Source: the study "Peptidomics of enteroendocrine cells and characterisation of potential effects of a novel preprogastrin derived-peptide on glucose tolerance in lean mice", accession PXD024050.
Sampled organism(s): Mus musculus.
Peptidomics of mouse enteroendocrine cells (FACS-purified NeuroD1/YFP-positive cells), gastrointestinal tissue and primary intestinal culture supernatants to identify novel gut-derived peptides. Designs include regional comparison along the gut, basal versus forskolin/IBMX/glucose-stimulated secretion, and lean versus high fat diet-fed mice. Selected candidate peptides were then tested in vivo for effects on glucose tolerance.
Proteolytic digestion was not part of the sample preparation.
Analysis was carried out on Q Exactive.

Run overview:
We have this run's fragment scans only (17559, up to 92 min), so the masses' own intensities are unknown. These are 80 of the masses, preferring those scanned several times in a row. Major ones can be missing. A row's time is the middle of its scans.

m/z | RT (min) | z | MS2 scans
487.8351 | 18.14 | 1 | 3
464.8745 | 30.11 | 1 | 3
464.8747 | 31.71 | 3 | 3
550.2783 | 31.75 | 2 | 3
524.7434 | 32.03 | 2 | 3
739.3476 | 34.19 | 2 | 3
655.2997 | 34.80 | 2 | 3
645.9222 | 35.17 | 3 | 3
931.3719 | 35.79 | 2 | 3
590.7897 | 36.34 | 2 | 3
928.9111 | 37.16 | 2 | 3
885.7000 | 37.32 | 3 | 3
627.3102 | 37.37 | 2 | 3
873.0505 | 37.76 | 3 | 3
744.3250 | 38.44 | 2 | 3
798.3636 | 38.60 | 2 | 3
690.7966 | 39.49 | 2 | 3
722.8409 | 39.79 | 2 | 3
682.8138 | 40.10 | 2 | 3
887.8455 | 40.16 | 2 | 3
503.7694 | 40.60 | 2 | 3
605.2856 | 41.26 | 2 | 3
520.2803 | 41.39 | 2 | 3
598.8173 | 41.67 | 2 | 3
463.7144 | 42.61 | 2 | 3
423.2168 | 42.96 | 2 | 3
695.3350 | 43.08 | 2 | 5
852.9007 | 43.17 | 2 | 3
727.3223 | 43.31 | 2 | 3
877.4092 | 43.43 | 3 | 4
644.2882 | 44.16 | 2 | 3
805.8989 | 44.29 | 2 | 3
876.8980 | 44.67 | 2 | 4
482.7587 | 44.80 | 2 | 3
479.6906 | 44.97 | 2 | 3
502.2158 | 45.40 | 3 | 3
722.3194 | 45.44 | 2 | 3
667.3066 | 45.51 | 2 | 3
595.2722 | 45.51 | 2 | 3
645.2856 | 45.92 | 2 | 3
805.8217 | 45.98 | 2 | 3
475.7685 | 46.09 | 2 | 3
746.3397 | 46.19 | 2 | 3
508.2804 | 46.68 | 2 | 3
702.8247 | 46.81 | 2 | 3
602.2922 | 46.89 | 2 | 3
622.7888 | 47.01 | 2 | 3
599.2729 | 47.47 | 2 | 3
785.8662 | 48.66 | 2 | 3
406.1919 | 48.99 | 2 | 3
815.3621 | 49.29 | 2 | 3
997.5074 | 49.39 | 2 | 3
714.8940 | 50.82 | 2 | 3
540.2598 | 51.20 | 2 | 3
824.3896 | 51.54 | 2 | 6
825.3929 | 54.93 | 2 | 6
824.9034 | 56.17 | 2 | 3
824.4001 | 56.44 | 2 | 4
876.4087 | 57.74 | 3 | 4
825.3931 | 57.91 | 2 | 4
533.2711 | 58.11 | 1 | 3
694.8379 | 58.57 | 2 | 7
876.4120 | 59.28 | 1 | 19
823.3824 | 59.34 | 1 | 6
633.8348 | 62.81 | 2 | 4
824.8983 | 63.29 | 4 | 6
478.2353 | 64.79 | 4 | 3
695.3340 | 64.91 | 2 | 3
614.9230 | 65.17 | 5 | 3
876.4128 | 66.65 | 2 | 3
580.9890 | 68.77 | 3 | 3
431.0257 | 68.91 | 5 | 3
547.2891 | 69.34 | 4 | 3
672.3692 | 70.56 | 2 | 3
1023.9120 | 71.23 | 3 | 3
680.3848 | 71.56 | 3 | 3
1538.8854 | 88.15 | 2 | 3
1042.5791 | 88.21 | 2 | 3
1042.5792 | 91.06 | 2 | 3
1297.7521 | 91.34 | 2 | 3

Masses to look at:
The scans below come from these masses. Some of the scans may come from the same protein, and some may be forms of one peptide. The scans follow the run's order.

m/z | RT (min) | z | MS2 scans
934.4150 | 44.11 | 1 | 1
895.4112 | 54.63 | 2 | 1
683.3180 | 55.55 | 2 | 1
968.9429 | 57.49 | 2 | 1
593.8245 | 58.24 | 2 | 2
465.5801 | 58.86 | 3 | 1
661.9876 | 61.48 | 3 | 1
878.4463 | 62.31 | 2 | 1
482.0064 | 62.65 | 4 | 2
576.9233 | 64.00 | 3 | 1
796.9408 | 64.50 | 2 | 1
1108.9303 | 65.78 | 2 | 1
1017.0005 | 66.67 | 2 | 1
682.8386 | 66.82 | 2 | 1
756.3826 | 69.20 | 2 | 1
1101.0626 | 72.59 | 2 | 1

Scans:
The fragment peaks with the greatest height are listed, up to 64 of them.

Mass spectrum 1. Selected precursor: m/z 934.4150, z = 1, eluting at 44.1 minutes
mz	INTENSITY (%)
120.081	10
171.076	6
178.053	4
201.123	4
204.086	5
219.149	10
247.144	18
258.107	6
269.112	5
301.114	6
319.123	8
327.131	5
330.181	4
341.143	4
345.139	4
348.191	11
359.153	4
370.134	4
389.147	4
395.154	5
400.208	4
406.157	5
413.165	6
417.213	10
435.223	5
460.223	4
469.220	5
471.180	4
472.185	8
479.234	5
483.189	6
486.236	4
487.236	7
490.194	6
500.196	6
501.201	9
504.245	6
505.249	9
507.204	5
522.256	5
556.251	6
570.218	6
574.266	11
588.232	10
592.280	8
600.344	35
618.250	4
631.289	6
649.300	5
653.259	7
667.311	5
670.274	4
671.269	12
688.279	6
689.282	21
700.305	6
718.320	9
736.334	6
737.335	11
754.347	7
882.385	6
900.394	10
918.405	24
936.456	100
Annotated peaks:
269.112 y2
413.165 y4
500.196 y5
688.279 y7
247.144 b2
348.191 b3
435.223 b4
522.256 b5
395.154 y4-H2O
417.213 b4-H2O
504.245 b5-H2O
219.149 a2
120.081 immonium F
Potential peptides:
1) FVTSSSGSY	confident, 98%

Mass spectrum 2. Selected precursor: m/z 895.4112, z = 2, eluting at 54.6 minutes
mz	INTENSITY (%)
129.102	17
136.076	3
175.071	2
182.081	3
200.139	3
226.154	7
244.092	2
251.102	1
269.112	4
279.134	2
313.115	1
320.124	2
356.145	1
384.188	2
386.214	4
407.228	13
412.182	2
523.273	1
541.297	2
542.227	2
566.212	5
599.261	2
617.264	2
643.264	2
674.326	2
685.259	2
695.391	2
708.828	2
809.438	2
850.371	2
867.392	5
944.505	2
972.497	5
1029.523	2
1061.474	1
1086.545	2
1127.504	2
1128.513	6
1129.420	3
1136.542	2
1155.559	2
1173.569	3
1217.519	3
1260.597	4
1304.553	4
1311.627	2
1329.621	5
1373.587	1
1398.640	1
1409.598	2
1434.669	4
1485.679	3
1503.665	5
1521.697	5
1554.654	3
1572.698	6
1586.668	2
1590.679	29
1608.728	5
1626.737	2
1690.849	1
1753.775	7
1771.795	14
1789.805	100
Annotated peaks:
182.081 y1
269.112 y2
356.145 y3
1590.679 y16
200.139 b2
695.391 b6
809.438 b8
972.497 b9
1029.523 b10
1086.545 b11
1173.569 b12
1260.597 b13
674.326 b14²⁺
1434.669 b15
1521.697 b16
1608.728 b17
251.102 y2-H2O
1155.559 b12-H2O
1329.621 b14-H2O
708.828 b15-H2O²⁺
1503.665 b16-H2O
944.505 a9
1789.805 precursor
136.076 immonium Y
Potential peptides:
1) AKPRNQGGYGGSSSSSSY	confident, 99%

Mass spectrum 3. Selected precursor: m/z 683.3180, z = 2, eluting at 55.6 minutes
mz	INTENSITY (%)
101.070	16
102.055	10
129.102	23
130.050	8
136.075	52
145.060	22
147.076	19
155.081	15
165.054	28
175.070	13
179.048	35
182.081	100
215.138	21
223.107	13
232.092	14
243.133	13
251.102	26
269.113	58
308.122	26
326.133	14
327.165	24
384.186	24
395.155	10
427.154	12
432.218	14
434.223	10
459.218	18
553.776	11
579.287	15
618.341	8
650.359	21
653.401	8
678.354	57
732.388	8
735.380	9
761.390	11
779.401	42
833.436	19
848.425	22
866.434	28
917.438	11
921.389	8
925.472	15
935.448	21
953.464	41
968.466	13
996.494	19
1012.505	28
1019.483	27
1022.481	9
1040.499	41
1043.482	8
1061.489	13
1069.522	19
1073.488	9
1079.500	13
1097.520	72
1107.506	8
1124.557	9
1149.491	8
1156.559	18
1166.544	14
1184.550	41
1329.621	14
Against scan 1, the neutral mass is about 431.21 Da heavier. Shared peaks include scan 1's y2. Shifted by that mass: that scan's b2 to 678.354 (b6 here), b3 to 779.401 (b7 here), b4 to 866.434 (b8 here), b5 to 953.464 (b9 here).
Annotated peaks:
182.081 y1
269.113 y2
326.133 y3
175.070 b2
432.218 b4
579.287 b5
678.354 b6
779.401 b7
866.434 b8
953.464 b9
1040.499 b10
1097.520 b11
1184.550 b12
251.102 y2-H2O
308.122 y3-H2O
395.155 y4-H2O
1073.488 y10-NH3
761.390 b7-H2O
848.425 b8-H2O
935.448 b9-H2O
1022.481 b10-H2O
1079.500 b11-H2O
1166.544 b12-H2O
147.076 a2
650.359 a6
925.472 a9
1012.505 a10
1069.522 a11
1156.559 a12
145.060 int. SG
232.092 int. SSG
136.075 immonium Y
Potential peptides:
1) SSTRFVTSSSGSY	confident, 99%

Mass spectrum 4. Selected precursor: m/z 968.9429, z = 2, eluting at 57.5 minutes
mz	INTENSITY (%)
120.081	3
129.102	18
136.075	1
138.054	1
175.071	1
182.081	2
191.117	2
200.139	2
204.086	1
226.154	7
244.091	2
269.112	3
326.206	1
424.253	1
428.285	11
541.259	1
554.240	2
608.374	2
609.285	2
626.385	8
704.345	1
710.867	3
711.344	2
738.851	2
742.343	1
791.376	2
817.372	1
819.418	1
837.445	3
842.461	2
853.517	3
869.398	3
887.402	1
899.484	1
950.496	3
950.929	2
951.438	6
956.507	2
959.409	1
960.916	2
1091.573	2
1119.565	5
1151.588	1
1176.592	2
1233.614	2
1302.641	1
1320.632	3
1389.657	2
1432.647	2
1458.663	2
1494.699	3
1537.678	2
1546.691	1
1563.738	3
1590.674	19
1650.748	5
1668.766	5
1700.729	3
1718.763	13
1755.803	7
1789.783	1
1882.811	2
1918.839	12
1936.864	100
Against scan 2, this peptide measures about 147.06 Da heavier. Recurring here: that scan's y1, y2 and y16. Shifted by that mass: that scan's b6 to 842.461 (b7 here), b8 to 956.507 (b9 here), b9 to 1119.565 (b10 here), b10 to 1176.592 (b11 here), b11 to 1233.614 (b12 here).
Annotated peaks:
182.081 y1
269.112 y2
1590.674 y16
1718.763 y17
1789.783 y18
842.461 b7
899.484 b8
956.507 b9
1119.565 b10
1176.592 b11
1233.614 b12
1320.632 b13
704.345 b14²⁺
1494.699 b15
791.376 b16²⁺
1668.766 b17
1755.803 b18
1700.729 y17-H2O
1302.641 b13-H2O
1389.657 b14-H2O
738.851 b15-H2O²⁺
1563.738 b16-H2O
1650.748 b17-H2O
869.398 b18-H2O²⁺
191.117 a2
1091.573 a10
1936.864 precursor
120.081 immonium F
136.075 immonium Y
Potential peptides:
1) FAKPRNQGGYGGSSSSSSY	confident, 99%

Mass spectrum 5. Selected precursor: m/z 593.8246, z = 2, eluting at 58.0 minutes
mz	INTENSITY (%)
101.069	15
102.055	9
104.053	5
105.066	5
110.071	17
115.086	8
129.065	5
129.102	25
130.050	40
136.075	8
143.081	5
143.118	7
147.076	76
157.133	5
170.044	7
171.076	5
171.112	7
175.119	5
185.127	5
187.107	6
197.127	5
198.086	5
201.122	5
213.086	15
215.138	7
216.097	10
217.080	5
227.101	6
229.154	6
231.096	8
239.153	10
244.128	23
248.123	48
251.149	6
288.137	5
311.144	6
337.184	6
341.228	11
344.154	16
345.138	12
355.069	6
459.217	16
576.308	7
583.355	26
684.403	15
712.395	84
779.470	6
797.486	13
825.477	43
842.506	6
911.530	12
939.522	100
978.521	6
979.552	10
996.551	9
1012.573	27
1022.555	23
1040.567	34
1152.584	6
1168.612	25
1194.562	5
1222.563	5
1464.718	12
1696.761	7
Annotated peaks:
147.076 y1
248.123 y2
185.127 b2
341.228 b3
583.355 b5
712.395 b6
825.477 b7
939.522 b8
1040.567 b9
129.065 y1-H2O
130.050 y1-NH3
231.096 y2-NH3
344.154 y3-H2O
345.138 y3-NH3
1022.555 b9-H2O
157.133 a2
684.403 a6
797.486 a7
911.530 a8
1012.573 a9
198.086 int. NT-H2O
216.097 int. NT
102.055 immonium E
Potential peptides:
1) LARIEELNTQ	confident, 99%

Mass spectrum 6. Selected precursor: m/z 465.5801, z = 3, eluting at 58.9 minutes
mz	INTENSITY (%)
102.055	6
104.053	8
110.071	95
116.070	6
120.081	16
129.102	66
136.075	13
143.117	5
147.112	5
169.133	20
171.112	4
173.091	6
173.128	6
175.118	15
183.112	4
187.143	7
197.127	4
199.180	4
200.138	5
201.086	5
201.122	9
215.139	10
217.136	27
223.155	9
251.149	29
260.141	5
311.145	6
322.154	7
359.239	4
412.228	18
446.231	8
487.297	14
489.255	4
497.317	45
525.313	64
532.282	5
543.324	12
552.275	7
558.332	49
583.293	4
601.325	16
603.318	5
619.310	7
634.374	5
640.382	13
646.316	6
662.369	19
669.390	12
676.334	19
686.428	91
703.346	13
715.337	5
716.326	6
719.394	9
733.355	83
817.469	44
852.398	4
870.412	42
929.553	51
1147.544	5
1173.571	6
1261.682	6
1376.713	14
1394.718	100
Annotated peaks:
532.282 y6
619.310 y7
676.334 y8
733.355 y9
870.412 y10
412.228 b4
525.313 b5
662.369 b6
719.394 b7
715.337 y9-H2O
716.326 y9-NH3
852.398 y10-H2O
1173.571 b13-NH3
497.317 a5
634.374 a6
1394.718 precursor
110.071 immonium H
Potential peptides:
1) RAPSIHGGSGGRGVS	confident, 99%

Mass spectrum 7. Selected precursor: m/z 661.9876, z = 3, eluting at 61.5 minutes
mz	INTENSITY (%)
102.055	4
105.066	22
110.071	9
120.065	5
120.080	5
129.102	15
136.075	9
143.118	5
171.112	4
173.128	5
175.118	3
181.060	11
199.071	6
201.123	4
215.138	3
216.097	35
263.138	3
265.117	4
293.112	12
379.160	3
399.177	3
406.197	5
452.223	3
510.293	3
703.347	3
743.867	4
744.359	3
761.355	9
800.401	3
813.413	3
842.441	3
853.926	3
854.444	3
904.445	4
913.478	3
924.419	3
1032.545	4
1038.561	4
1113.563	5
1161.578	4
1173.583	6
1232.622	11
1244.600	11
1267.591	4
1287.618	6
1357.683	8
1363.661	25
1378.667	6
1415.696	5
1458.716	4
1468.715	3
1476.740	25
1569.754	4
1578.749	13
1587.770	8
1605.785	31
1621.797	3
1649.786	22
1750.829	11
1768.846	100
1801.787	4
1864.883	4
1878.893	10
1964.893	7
Annotated peaks:
120.065 y1
904.445 y8
1032.545 y9
1161.578 y10
1232.622 y11
1363.661 y12
1476.740 y13
1605.785 y14
1768.846 y15
216.097 b2
379.160 b3
1864.883 b16
102.055 y1-H2O
1587.770 y14-H2O
1750.829 y15-H2O
1878.893 y16-H2O
199.071 b2-NH3
265.117 int. YE-CO
293.112 int. YE
406.197 int. YEI
136.075 immonium Y
Potential peptides:
1) SQYEIMAEKNRKDAEAT	confident, 99%

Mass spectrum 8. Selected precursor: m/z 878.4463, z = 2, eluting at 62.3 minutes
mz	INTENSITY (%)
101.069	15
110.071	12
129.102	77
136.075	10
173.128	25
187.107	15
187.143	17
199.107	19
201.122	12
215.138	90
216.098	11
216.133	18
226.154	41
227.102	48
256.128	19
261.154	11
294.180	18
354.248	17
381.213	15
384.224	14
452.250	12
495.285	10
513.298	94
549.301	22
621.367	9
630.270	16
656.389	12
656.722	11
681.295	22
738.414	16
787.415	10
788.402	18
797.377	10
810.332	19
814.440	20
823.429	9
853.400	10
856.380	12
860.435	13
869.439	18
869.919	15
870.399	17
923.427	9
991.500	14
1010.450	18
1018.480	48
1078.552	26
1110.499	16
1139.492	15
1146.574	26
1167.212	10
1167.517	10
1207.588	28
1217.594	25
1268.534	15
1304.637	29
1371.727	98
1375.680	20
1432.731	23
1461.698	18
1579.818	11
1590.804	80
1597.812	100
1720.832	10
Annotated peaks:
294.180 y2
381.213 y3
452.250 y4
549.301 y5
1018.480 y9
1146.574 y10
1371.727 y12
1597.812 y14
256.128 b3
738.414 b7
1207.588 b11
1304.637 b12
1375.680 b13
1590.804 b15
1579.818 y14-H2O
869.439 precursor-H2O²⁺
354.248 int. PKK
384.224 int. PASK
Potential peptides:
1) SAPEPKKPEENPASKF	confident, 99%

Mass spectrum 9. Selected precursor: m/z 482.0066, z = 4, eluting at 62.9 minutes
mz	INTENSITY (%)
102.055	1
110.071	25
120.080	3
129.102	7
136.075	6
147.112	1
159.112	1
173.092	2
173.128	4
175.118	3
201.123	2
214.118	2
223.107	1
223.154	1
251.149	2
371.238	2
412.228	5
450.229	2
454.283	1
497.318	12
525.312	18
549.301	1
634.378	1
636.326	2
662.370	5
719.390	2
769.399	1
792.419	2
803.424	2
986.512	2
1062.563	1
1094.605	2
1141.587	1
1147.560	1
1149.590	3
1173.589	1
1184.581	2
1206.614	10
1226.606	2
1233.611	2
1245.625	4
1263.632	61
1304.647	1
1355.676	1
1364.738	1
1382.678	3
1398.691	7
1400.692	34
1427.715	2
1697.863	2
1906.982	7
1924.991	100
Against scan 6, this peptide measures about 530.28 Da heavier. The peaks in common include that scan's b4, b5, b6 and b7. Moved by the same mass: scan 6's y6 to 1062.563 (y11 here), y7 to 1149.590 (y12 here), y8 to 1206.614 (y13 here), y9 to 1263.632 (y14 here), y10 to 1400.692 (y15 here).
Annotated peaks:
175.118 y1
450.229 y4
549.301 y5
636.326 y6
792.419 y8
1062.563 y11
1149.590 y12
1206.614 y13
1263.632 y14
1400.692 y15
1697.863 y18
412.228 b4
525.312 b5
662.370 b6
719.390 b7
1245.625 y14-H2O
1382.678 y15-H2O
1173.589 b13-NH3
497.318 a5
634.378 a6
1924.991 precursor
173.128 int. SI-CO
201.123 int. SI
223.154 int. IH-CO
251.149 int. IH
110.071 immonium H
Potential peptides:
1) RAPSIHGGSGGRGVSVSSTR	confident, 99%

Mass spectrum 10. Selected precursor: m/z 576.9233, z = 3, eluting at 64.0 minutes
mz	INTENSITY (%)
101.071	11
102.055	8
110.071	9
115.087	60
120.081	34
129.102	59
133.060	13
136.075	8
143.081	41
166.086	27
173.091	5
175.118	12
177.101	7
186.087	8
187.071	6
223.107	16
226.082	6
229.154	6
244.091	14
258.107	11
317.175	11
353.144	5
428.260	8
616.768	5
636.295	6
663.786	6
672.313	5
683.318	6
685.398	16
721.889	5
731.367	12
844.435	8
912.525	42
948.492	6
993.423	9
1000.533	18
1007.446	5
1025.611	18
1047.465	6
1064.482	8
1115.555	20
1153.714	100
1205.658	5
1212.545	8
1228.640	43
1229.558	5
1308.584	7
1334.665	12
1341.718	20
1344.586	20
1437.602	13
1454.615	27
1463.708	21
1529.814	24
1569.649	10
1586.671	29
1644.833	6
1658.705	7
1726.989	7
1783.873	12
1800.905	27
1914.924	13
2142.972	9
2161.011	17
Annotated peaks:
166.086 y1
223.107 y2
1229.558 y12
1586.671 y15
143.081 b2
258.107 b3
663.786 y13-NH3²⁺
1454.615 y14-NH3
1569.649 y15-NH3
115.087 a2
101.071 immonium Q
110.071 immonium H
120.081 immonium F
Potential peptides:
1) AADQNGGGGRHNWGQGF	probable, 90%

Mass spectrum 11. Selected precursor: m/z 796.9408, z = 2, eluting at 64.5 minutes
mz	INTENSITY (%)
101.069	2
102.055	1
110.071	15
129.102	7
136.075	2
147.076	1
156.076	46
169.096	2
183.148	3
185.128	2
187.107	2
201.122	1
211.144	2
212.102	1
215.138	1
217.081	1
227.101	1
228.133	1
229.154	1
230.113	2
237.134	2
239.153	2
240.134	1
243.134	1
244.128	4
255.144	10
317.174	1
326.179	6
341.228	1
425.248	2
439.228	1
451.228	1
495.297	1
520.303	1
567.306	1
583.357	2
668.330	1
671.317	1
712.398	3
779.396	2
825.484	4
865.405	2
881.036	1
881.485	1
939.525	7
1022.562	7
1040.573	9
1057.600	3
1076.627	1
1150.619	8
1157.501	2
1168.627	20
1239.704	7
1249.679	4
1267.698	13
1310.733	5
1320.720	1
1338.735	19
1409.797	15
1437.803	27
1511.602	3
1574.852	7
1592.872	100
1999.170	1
Relative to scan 5, this peptide measures about 406.23 Da heavier. Recurring here: that scan's b2, b3, b5, b6, b7, b8 and b9.
Annotated peaks:
156.076 y1
255.144 y2
326.179 y3
425.248 y4
881.485 y8
185.128 b2
341.228 b3
583.357 b5
712.398 b6
825.484 b7
939.525 b8
1040.573 b9
1168.627 b10
1267.698 b11
1338.735 b12
1437.803 b13
237.134 y2-H2O
1022.562 b9-H2O
1150.619 b10-H2O
1249.679 b11-H2O
1320.720 b12-H2O
1239.704 a11
1310.733 a12
1592.872 precursor
212.102 int. TQ-H2O
215.138 int. IE-CO
228.133 int. LN
230.113 int. TQ
243.134 int. IE
102.055 immonium E
110.071 immonium H
Potential peptides:
1) LARIEELNTQVAVH	confident, 99%

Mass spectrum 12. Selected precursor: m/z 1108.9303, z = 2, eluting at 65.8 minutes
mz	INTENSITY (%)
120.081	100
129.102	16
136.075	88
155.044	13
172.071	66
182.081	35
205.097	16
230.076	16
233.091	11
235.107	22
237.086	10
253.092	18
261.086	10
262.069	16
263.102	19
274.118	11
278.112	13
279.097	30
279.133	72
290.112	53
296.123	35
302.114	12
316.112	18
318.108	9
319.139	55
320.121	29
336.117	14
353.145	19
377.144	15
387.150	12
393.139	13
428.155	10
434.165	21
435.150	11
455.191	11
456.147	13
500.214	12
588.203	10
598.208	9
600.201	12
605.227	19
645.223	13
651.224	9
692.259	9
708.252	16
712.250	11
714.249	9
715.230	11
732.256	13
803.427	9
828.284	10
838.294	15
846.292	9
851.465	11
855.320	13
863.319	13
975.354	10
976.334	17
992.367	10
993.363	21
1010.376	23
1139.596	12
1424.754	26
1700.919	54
Annotated peaks:
182.081 y1
296.123 y2
353.145 y3
500.214 y4
172.071 b2
319.139 b3
605.227 b6
863.319 b9
278.112 y2-H2O
279.097 y2-NH3
336.117 y3-NH3
598.208 y5-NH3
712.250 y6-NH3
155.044 b2-NH3
302.114 b3-NH3
588.203 b6-NH3
645.223 b7-NH3
732.256 b8-NH3
846.292 b9-NH3
992.367 b10-H2O
993.363 b10-NH3
205.097 int. GF
230.076 int. ND
235.107 int. DF-CO
263.102 int. DF
320.121 int. DFG
377.144 int. NDF
393.139 int. YND
434.165 int. FGND
120.081 immonium F
136.075 immonium Y
Potential peptides:
1) NGFGNDGSNFGGGGSYNDFGNY	probable, 90%

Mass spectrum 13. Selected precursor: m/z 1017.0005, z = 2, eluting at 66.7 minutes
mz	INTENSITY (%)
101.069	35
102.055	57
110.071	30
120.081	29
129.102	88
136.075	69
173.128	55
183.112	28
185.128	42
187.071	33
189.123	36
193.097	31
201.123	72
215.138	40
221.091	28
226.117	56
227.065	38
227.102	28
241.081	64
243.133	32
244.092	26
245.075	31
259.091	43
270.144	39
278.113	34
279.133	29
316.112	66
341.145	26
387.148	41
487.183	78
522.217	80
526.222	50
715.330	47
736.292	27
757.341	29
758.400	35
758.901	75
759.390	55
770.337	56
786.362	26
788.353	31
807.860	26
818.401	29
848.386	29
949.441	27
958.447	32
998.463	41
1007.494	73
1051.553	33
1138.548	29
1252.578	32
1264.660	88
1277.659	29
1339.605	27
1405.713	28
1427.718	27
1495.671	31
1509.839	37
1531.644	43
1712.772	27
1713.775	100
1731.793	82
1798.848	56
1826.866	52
Annotated peaks:
189.123 y2
1051.553 y11
1264.660 y14
1427.718 y15
201.123 b2
1138.548 b12
1252.578 b14
1339.605 b15
1731.793 b19
958.447 b21²⁺
183.112 b2-H2O
270.144 b3-H2O
1713.775 b19-H2O
1826.866 b20-H2O
949.441 b21-H2O²⁺
173.128 a2
278.113 int. YGG
120.081 immonium F
136.075 immonium Y
Potential peptides:
1) VTSSSGSYGGVRGGSFSGTLAV	probable, 90%

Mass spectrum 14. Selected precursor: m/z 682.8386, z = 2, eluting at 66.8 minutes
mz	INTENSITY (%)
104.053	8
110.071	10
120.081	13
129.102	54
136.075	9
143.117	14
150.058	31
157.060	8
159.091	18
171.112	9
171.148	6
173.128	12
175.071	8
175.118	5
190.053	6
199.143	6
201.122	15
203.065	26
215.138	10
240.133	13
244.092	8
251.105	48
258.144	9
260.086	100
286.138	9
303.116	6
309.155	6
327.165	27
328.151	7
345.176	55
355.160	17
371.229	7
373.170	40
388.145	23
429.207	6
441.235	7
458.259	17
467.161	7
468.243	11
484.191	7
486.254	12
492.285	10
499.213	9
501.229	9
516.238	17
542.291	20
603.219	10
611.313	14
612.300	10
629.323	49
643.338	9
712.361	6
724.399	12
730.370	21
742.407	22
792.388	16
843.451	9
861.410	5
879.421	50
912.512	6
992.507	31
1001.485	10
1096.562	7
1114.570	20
Annotated peaks:
150.058 y1
251.105 y2
492.285 y4
792.388 y7
879.421 y8
992.507 y9
203.065 b2
260.086 b3
373.170 b4
486.254 b5
1001.485 b10
1114.570 b11
861.410 y8-H2O
355.160 b4-H2O
468.243 b5-H2O
612.300 b7-H2O
1096.562 b11-H2O
175.071 a2
345.176 a4
458.259 a5
143.117 int. GL-CO
171.112 int. GL
173.128 int. LS-CO
201.122 int. LS
215.138 int. IT
240.133 int. EK-H2O
244.092 int. NE
258.144 int. EK
286.138 int. DGL
371.229 int. EKI
388.145 int. SGNE
429.207 int. GNEK
104.053 immonium M
Potential peptides:
1) SDGLLSGNEKITM	confident, 99%

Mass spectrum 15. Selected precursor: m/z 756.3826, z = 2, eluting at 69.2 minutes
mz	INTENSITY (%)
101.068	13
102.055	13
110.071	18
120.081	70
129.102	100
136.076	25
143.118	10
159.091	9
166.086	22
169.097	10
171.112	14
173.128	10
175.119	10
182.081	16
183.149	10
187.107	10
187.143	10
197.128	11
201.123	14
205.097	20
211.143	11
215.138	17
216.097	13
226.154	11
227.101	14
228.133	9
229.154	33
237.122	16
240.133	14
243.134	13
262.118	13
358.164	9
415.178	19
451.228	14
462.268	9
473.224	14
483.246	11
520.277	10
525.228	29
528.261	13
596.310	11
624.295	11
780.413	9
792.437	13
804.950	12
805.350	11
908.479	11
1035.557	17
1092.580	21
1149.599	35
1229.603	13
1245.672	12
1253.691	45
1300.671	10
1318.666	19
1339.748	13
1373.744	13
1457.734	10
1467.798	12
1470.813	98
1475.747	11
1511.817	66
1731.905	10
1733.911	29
Annotated peaks:
166.086 y1
792.437 y8
1035.557 y11
1092.580 y12
1149.599 y13
205.097 b2
262.118 b3
1229.603 b15-H2O
120.081 immonium F
Potential peptides:
1) FGGTGGGSVRIGSGGVF	probable, 90%

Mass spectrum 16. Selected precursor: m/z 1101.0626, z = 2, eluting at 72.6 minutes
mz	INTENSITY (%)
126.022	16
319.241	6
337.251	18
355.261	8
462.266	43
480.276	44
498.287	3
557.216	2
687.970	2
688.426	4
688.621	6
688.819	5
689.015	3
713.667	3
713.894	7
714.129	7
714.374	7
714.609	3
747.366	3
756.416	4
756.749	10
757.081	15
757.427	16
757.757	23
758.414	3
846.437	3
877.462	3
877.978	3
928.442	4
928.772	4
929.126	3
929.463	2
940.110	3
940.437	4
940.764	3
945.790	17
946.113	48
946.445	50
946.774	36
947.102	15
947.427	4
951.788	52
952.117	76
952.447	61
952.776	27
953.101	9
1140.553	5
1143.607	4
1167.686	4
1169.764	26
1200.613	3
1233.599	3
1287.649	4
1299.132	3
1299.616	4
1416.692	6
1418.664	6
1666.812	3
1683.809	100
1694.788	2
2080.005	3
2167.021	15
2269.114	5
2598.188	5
Annotated peaks: -
Potential peptides: no peptide assigned

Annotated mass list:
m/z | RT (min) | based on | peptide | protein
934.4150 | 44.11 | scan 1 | FVTSSSGSY | Krt19 (or a close relative)
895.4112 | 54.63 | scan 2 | AKPRNQGGYGGSSSSSSY | Hnrnpa1
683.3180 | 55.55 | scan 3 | SSTRFVTSSSGSY | Krt19 (or a close relative)
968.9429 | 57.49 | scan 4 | FAKPRNQGGYGGSSSSSSY | Hnrnpa1
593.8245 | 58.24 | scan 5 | LARIEELNTQ | Krt19 (or a close relative)
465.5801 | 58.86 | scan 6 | RAPSIHGGSGGRGVS | Krt19 (or a close relative)
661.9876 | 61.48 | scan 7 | SQYEIMAEKNRKDAEAT | Krt19 (or a close relative)
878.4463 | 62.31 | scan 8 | SAPEPKKPEENPASKF | Eif4b
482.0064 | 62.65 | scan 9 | RAPSIHGGSGGRGVSVSSTR | Krt19 (or a close relative)
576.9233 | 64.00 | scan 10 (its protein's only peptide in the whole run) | AADQNGGGGRHNWGQGF | Derl1 (rests on one peptide)
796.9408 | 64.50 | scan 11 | LARIEELNTQVAVH | Krt19 (or a close relative)
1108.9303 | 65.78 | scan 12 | NGFGNDGSNFGGGGSYNDFGNY | Hnrnpa1
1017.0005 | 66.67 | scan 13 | VTSSSGSYGGVRGGSFSGTLAV | Krt19 (or a close relative)
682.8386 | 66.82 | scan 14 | SDGLLSGNEKITM | Krt19 (or a close relative)
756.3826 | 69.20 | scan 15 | FGGTGGGSVRIGSGGVF | Krt19 (or a close relative)
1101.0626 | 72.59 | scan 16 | no label | -

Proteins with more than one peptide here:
- Scans 1, 3, 5, 6, 7, 9, 11, 13, 14 and 15: 10 peptides of Keratin, type I cytoskeletal 19 (Krt19, P19001). These scans cover residues 15-87, 257-273 and 275-288 of its 403 residues.
- Scans 2, 4 and 12: 3 peptides of Heterogeneous nuclear ribonucleoprotein A1 (Hnrnpa1, P49312). These scans cover residues 245-266 and 296-314 of its 320 residues.